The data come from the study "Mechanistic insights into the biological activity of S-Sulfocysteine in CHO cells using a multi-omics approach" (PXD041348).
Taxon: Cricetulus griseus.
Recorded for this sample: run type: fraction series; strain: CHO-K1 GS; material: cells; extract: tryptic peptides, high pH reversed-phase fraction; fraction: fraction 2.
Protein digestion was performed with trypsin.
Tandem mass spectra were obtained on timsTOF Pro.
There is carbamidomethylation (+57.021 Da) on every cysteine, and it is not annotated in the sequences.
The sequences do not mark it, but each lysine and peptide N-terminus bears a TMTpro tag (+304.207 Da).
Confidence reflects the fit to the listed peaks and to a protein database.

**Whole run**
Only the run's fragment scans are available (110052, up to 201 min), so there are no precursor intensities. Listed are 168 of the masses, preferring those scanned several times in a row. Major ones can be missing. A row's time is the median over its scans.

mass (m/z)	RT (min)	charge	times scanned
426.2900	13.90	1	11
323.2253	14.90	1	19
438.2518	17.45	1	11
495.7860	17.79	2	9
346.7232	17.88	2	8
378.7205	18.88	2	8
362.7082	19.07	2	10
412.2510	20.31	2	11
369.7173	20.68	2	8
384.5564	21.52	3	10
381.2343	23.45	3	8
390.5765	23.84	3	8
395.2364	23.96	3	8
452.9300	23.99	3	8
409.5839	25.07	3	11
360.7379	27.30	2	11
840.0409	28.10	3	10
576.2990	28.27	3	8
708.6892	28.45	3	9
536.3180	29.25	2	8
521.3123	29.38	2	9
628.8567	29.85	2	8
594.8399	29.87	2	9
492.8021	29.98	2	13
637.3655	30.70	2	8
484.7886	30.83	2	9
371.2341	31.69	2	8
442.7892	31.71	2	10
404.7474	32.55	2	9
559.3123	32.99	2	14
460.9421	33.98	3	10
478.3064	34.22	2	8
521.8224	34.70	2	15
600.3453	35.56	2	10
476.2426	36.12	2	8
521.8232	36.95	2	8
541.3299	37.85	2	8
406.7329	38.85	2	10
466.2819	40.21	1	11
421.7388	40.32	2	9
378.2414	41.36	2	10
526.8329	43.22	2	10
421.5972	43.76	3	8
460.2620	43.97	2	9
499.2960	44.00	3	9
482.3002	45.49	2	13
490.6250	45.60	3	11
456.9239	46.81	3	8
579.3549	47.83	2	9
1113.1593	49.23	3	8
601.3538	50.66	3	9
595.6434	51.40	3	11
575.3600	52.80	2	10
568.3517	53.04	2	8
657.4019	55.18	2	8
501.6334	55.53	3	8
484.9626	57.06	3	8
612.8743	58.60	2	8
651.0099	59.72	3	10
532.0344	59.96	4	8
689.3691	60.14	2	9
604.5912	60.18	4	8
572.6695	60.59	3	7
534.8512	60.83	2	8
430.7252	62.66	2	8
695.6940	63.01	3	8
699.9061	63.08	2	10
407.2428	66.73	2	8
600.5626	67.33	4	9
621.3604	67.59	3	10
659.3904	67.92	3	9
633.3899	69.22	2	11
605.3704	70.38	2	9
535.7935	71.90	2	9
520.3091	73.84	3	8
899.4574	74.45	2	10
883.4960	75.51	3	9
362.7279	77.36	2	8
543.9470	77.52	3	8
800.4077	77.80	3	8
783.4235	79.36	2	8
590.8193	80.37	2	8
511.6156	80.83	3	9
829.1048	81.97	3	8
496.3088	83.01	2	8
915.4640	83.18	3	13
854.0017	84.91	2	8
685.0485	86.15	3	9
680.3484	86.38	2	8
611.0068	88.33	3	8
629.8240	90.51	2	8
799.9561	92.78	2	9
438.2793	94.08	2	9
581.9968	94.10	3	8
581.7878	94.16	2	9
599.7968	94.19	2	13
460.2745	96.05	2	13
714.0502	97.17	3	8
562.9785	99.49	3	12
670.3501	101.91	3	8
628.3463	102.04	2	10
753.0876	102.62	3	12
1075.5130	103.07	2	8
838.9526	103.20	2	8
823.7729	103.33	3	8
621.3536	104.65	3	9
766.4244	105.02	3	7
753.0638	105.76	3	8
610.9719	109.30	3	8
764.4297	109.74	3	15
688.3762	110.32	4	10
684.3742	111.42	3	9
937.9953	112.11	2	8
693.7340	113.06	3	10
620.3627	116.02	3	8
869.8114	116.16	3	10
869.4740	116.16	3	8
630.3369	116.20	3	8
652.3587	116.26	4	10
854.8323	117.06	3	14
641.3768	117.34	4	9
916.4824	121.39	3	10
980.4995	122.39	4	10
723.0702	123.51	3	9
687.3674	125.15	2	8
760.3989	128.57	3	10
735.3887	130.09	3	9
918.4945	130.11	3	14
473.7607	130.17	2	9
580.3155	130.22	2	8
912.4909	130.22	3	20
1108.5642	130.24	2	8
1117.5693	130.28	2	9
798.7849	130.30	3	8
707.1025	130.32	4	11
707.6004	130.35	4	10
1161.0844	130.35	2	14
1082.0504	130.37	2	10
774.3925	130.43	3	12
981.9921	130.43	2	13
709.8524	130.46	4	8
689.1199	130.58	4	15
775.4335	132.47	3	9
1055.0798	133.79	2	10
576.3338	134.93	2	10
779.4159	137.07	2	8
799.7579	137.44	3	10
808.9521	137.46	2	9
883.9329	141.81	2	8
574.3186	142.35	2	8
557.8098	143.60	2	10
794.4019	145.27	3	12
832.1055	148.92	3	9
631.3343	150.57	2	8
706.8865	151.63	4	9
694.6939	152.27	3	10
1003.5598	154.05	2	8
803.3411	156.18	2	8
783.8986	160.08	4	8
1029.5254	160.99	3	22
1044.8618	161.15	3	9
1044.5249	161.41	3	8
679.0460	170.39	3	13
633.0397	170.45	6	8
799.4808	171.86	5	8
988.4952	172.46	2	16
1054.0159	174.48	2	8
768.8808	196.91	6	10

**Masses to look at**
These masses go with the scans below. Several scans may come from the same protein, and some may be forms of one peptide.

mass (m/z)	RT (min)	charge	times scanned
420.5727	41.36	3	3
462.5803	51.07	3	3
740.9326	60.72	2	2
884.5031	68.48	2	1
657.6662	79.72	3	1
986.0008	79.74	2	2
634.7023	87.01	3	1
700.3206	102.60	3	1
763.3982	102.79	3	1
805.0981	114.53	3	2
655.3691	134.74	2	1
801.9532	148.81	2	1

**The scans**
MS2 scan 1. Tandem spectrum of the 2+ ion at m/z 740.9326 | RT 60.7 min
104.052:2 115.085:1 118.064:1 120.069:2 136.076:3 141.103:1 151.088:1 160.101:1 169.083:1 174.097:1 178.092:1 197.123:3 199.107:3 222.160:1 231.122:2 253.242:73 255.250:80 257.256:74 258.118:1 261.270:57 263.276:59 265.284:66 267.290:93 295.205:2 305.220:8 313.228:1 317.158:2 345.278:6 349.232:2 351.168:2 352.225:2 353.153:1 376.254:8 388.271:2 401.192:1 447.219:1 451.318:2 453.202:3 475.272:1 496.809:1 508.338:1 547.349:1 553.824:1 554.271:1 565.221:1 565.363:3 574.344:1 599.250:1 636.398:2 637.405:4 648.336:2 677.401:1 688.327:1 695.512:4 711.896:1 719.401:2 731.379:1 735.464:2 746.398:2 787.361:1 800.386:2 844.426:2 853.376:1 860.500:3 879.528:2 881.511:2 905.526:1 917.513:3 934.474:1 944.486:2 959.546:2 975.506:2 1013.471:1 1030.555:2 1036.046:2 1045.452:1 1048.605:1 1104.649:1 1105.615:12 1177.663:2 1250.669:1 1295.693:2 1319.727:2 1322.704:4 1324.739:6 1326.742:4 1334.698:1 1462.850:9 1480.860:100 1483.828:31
Assigned peaks: y1 +K = 451.318 | y2 +N = 565.363 | y3 +A = 636.398 | y4 +V = 735.464 | y6 +GS = 879.528 | y8 +PE = 1105.615 | b1 +A = 376.254 | b5 = 746.398 | b8 +VAN = 1030.555 | y2-H2O = 547.349 | a3 = 574.344 | precursor = 1480.860
Interpretation: APEGSVANK [medium, 65%]; alternatively something unlisted [very low, 35%]

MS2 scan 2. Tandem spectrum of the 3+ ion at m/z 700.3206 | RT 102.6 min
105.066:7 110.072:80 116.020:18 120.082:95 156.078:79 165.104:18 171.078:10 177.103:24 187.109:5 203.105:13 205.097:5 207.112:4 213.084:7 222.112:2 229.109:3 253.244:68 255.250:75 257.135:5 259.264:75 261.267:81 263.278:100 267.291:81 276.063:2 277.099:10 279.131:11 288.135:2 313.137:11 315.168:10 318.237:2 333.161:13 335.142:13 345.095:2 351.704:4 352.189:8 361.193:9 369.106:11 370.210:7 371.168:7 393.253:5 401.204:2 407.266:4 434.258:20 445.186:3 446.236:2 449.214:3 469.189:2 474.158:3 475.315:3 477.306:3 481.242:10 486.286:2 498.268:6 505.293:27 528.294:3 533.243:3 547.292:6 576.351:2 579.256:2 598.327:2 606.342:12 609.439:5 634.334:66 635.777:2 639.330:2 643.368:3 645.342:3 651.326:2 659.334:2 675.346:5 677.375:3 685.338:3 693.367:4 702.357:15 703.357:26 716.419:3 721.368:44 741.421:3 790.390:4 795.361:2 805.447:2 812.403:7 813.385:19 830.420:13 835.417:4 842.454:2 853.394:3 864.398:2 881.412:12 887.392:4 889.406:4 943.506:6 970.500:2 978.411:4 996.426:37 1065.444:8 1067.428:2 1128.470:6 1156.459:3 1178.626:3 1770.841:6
Assigned peaks: no assignments
Interpretation: not identified

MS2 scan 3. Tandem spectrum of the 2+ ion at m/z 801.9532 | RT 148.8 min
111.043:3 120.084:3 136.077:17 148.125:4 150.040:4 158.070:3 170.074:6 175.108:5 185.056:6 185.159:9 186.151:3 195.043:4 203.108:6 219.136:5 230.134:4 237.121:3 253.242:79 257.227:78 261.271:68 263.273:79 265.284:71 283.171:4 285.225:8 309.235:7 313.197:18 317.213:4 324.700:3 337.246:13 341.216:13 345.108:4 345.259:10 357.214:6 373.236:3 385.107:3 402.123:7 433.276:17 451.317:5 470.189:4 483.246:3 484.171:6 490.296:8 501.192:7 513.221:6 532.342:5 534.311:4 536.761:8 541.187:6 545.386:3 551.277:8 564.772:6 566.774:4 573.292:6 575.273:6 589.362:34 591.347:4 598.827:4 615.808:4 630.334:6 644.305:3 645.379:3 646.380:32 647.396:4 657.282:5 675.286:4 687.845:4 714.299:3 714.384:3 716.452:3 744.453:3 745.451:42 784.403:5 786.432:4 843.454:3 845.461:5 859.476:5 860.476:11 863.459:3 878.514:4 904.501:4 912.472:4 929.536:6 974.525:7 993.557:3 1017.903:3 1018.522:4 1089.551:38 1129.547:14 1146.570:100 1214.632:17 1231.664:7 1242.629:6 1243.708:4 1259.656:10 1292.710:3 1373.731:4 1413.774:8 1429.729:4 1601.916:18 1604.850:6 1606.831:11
Assigned peaks: no assignments
Interpretation: not identified

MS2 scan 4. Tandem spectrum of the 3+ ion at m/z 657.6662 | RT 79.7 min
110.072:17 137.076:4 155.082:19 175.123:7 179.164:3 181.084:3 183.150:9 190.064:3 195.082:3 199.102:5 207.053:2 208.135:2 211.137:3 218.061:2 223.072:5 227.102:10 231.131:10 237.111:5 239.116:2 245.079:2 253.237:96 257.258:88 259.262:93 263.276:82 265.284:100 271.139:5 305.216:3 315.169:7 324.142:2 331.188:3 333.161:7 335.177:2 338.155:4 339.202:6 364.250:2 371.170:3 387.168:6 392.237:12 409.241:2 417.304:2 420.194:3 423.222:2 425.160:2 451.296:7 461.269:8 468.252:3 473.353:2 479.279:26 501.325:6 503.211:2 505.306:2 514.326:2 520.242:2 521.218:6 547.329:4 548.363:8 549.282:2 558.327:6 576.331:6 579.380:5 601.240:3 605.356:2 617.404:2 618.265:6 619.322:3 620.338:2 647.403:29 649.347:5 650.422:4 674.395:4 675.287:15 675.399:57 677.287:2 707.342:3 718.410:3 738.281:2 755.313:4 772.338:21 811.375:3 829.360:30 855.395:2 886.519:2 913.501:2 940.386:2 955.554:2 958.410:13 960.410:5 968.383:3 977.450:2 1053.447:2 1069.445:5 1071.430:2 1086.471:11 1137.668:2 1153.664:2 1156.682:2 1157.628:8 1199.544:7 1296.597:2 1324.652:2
Assigned peaks: y4 = 521.218 | y5 +P = 618.265 | y6 +G = 675.287 | y7 +P = 772.338 | y8 +G = 829.360 | y9 +E = 958.410 | y10 +Q = 1086.471 | y11 +L = 1199.544 | y12 +P = 1296.597 | b2 +SS = 479.279 | b3 +P = 576.331 | b4 +V = 675.399 | y5-NH3 = 601.240 | y7-NH3 = 755.313 | y9-H2O = 940.386 | y10-NH3 = 1069.445 | b2-H2O = 461.269 | a1 = 364.250 | a4 = 647.403 | int(PLQ) = 339.202 | whole tag = 305.216
Interpretation: SSPVPLQEGPGPEGCR [high, 99%]

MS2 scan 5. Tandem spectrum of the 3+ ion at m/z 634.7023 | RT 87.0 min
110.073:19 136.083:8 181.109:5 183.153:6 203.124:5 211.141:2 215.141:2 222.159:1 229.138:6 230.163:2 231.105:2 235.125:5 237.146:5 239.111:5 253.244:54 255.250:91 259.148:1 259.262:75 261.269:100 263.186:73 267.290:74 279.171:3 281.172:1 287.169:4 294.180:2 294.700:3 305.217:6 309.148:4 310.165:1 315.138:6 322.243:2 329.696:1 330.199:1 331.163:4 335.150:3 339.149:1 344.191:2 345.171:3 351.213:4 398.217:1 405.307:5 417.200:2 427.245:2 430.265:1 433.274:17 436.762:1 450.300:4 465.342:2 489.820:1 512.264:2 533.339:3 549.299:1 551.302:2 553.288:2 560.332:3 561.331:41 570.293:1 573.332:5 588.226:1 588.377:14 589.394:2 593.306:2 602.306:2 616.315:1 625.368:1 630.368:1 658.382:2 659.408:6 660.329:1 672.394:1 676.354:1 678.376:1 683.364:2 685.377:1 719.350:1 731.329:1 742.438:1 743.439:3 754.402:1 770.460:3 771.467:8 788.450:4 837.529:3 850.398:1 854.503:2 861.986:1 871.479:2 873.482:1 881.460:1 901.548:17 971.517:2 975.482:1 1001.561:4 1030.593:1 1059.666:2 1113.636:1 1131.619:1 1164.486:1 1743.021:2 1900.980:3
Assigned peaks: y2 +HK = 588.377 | y3 +A = 659.408 | y4 +E = 788.450 | y5 +L = 901.548 | y6 +E = 1030.593 | y7 +T = 1131.619 | b1 +Q = 433.274 | b2 +Q = 561.331 | b3 +P = 658.382 | b4 +L = 771.467 | b6 +TE = 1001.561 | y4-H2O = 770.460 | y7-H2O = 1113.636 | b5-H2O = 854.503 | a2 = 533.339 | imm(H) = 110.073
Interpretation: QQPLTELEAHK [high, 99%]

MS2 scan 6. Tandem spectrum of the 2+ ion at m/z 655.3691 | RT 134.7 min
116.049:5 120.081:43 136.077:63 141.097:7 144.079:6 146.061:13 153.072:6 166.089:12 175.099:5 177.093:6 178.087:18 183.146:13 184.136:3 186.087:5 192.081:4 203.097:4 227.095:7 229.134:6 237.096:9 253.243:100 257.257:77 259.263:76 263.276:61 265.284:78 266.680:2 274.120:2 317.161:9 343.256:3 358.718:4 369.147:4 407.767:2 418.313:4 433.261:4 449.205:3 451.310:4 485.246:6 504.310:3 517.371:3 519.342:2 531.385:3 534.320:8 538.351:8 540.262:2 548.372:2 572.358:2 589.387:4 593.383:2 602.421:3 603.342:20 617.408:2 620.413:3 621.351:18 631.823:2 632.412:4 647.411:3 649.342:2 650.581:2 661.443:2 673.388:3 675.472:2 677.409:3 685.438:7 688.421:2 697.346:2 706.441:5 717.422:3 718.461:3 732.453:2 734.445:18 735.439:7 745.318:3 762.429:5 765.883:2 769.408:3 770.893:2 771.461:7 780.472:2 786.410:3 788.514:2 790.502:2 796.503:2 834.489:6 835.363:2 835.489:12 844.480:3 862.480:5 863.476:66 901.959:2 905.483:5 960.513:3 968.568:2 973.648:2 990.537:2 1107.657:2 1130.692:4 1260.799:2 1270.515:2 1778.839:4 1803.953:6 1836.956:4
Assigned peaks: y1 +F = 166.089 | b2 +QT = 534.320 | b3 +S = 621.351 | b4 +L = 734.445 | b5 +E = 863.476 | b6 +P = 960.513 | b3-H2O = 603.342 | b4-NH3 = 717.422 | a4 = 706.441 | imm(F) = 120.081
Interpretation: QTSLEPIAF [fairly high, 95%]

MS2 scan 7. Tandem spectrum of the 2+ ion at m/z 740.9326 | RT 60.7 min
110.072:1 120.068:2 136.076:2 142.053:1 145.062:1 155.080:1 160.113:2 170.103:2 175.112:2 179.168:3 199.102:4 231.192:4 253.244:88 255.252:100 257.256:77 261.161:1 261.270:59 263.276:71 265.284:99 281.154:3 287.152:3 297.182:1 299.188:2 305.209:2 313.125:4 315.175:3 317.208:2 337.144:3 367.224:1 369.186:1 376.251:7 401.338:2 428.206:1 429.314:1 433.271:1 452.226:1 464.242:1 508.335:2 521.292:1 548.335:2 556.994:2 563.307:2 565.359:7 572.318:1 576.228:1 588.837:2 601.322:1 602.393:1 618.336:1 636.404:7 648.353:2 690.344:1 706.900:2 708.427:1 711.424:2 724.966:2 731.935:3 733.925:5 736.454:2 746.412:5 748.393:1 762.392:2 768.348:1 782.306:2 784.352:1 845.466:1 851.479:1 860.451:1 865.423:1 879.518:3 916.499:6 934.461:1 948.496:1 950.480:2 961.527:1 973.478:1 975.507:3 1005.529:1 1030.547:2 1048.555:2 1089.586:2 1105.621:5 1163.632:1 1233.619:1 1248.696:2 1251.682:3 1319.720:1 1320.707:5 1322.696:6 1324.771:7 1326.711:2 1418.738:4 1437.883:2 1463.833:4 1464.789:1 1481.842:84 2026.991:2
Assigned peaks: y2 +NK = 565.359 | y3 +A = 636.404 | y6 +GSV = 879.518 | y8 +PE = 1105.621 | b1 +A = 376.251 | b5 = 746.412 | b6 +V = 845.466 | b7 +A = 916.499 | b8 +N = 1030.547 | y2-NH3 = 548.335 | precursor-H2O++ = 731.935
Interpretation: APEGSVANK [medium, 70%]; alternatively something unlisted [very low, 30%]

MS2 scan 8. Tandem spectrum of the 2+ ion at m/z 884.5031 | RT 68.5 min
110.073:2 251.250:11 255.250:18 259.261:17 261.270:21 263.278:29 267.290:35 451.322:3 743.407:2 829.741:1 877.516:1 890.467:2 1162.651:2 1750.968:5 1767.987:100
Assigned peaks: y1 +K = 451.322 | y7 = 1162.651 | b4 = 743.407 | b5 +F = 890.467 | precursor = 1767.987 | imm(H) = 110.073
Interpretation: TAEHFQEAVK [fairly high, 90%]

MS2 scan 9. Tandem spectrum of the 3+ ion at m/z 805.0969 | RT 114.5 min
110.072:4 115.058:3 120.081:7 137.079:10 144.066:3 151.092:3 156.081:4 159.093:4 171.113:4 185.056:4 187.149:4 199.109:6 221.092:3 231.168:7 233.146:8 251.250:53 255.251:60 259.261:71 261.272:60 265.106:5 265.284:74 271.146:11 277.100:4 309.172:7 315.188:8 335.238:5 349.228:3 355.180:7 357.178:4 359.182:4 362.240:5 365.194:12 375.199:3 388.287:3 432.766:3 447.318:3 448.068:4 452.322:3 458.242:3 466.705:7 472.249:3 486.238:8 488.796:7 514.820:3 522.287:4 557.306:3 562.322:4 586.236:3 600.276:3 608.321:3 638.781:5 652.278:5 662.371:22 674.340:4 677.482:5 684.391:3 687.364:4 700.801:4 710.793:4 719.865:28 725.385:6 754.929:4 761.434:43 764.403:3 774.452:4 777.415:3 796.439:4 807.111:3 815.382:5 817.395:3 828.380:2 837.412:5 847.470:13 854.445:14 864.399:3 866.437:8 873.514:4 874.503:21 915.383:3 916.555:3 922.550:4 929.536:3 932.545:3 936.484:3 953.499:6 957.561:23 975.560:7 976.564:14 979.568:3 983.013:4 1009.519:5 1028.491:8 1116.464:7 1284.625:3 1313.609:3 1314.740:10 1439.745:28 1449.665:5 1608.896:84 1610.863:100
Assigned peaks: y3 +NCK = 725.385 | y4 +E = 854.445 | y5 +V = 953.499 | y9++ = 719.865 | b3 +EEV = 662.371 | b4 +V = 761.434 | b5 +I = 874.503 | b6 +T = 975.560 | y4-NH3 = 837.412 | y5-NH3 = 936.484 | b6-H2O = 957.561 | b9-H2O = 1314.740
Interpretation: EEVVITPPYQVENCK [medium, 65%]; alternatively something unlisted [very low, 35%]

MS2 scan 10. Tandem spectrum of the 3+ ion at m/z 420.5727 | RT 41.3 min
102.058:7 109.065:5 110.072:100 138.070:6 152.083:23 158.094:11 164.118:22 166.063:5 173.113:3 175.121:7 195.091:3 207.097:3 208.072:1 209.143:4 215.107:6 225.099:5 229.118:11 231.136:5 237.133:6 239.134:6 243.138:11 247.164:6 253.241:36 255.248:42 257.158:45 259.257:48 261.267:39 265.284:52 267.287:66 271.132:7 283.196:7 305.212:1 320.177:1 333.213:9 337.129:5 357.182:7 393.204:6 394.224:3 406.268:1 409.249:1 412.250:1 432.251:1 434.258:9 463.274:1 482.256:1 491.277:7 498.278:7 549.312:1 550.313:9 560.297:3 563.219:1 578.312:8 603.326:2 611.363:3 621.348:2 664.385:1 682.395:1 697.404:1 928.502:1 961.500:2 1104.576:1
Assigned peaks: y1 +R = 175.121 | y4 +SHV = 498.278 | y5 +L = 611.363 | y6 +A = 682.395 | b1 +E = 434.258 | b2 +G = 491.277 | b3 +S = 578.312 | y1-NH3 = 158.094 | y2-NH3 = 257.158 | y3-NH3 = 394.224 | y6-H2O = 664.385 | b3-H2O = 560.297 | a3 = 550.313 | imm(H) = 110.072 | whole tag = 305.212
Interpretation: EGSALSHVR [high, 99%]

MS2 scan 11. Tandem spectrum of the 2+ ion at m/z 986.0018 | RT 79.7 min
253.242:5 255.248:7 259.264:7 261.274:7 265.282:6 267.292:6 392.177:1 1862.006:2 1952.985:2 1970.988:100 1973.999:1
Assigned peaks: y3 +GCR = 392.177 | precursor = 1970.988
Interpretation: SSPVPLQEGPGPEGCR [low, 60%]; alternatively something unlisted [low, 40%]

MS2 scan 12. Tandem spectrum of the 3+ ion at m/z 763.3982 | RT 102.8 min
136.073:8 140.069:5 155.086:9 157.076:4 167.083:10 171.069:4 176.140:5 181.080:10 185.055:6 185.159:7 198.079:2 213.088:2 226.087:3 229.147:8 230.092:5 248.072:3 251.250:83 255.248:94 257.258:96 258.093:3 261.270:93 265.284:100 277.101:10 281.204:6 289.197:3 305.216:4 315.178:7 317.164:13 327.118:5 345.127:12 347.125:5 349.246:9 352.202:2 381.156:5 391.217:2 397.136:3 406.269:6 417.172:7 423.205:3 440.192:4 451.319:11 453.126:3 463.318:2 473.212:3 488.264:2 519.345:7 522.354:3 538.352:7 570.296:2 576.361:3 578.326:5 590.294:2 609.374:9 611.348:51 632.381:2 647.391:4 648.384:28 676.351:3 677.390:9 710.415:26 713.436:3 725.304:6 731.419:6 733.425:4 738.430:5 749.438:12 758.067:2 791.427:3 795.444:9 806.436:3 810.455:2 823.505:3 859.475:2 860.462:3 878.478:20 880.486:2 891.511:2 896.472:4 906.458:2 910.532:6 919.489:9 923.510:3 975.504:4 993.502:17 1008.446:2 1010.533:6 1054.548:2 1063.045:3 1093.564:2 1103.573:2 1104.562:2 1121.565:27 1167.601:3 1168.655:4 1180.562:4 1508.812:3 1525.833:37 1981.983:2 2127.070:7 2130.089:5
Assigned peaks: y1 +K = 451.319 | y2 +C = 611.348 | y3 +V = 710.415 | y4 +L = 823.505 | y5 +S = 910.532 | y7 +PC = 1167.601 | b1 +T = 406.269 | b2 +L = 519.345 | b3 +E = 648.384 | b4 +T = 749.438 | b5 +E = 878.478 | b6 +D = 993.502 | b7 +Q = 1121.565 | b4-H2O = 731.419 | b5-H2O = 860.462 | b6-H2O = 975.504 | a7 = 1093.564 | whole tag = 305.216
Interpretation: TLETEDQPCSLVCK [high, 99%]

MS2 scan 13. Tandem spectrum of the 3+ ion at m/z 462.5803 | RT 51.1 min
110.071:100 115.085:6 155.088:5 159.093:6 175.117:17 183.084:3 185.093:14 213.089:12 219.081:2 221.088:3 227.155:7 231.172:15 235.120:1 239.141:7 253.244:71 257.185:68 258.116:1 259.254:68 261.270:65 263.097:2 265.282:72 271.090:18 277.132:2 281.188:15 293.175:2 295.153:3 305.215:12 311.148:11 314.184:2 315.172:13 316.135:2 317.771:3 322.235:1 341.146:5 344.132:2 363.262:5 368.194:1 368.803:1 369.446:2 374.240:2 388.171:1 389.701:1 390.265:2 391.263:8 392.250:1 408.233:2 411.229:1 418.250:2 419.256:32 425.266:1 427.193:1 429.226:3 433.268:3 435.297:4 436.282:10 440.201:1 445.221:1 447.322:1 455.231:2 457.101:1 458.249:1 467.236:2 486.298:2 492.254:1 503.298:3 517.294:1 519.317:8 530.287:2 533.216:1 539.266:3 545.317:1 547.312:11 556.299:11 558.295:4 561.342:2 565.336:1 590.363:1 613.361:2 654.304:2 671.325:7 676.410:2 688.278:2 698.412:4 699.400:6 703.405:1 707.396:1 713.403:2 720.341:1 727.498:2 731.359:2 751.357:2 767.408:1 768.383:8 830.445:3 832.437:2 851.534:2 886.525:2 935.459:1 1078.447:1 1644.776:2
Assigned peaks: y1 +R = 175.117 | y3 +LH = 425.266 | y4 +M = 556.299 | y5 +D = 671.325 | y6 +P = 768.383 | b1 +N = 419.256 | b2 +Q = 547.312 | b5 +APD = 830.445 | y2-NH3 = 295.153 | y3-NH3 = 408.233 | y4-NH3 = 539.266 | y5-NH3 = 654.304 | y6-NH3 = 751.357 | b2-NH3 = 530.287 | a1 = 391.263 | a2 = 519.317 | a3 = 590.363 | imm(H) = 110.071 | whole tag = 305.215
Interpretation: NQAPDMLHR [high, 99%]

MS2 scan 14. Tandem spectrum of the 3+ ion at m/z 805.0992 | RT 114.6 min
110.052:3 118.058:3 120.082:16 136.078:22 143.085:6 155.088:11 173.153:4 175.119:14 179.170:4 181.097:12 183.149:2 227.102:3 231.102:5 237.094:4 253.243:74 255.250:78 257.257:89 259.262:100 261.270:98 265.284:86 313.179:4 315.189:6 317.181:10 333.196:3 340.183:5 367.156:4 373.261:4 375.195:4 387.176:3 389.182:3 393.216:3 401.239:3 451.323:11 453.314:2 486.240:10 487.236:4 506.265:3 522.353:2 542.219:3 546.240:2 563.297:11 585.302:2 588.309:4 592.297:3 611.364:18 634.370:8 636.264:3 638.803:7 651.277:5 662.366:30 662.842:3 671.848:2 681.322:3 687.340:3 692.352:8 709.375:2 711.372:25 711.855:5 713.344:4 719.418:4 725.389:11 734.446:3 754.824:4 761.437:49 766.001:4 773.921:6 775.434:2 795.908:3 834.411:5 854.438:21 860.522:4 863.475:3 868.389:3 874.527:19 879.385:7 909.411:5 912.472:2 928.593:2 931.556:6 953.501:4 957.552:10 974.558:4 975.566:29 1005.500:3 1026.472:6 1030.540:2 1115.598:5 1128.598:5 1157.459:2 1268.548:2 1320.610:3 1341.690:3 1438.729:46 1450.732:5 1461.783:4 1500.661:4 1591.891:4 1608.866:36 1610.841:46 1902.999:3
Assigned peaks: y1 +K = 451.323 | y3 +NC = 725.389 | y4 +E = 854.438 | y5 +V = 953.501 | y8 +PYQ = 1341.690 | y9 +P = 1438.729 | b2 +EE = 563.297 | b3 +V = 662.366 | b4 +V = 761.437 | b5 +I = 874.527 | b6 +T = 975.566 | b6-H2O = 957.552 | a3 = 634.370 | int(PYQ) = 389.182 | int(PPYQV) = 585.302 | imm(Y) = 136.078
Interpretation: EEVVITPPYQVENCK [high, 99%]

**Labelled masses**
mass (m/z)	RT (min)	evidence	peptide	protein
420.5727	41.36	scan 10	EGSALSHVR	Lsm12
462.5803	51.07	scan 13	NQAPDMLHR	Ras GTPase-activating protein-binding protein 1 (A0A9J7KF39)
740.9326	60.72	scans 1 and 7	APEGSVANK (uncertain)	Ras GTPase-activating protein-binding protein 1 (A0A9J7KF39), if the peptide is right
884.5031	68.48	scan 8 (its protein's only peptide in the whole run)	TAEHFQEAVK	45 kDa calcium-binding protein (A0A061IKQ5) (rests on one peptide)
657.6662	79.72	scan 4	SSPVPLQEGPGPEGCR	Coronin (A0A061HW82)
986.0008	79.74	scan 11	SSPVPLQEGPGPEGCR (uncertain)	Coronin (A0A061HW82), if the peptide is right
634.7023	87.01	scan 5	QQPLTELEAHK	Coronin (A0A061HW82)
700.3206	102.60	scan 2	unknown	-
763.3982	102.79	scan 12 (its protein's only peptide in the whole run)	TLETEDQPCSLVCK	Whamm (rests on one peptide)
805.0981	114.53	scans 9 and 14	EEVVITPPYQVENCK	Lsm12
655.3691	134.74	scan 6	QTSLEPIAF	Coronin (A0A061HW82)
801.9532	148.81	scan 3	unknown	-

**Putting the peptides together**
- Scans 4, 5 and 6: 3 peptides of Coronin (H671_7g18649, A0A061HW82). These scans cover residues 179-189, 687-702 and 824-832 of its 1067 residues. Scan 11 may belong here too.
- Scans 10 and 14: 2 peptides of LSM12 homolog (Lsm12, A0A8C2LC46). These scans cover residues 138-152 and 155-163 of its 195 residues. Scan 9 may belong here too.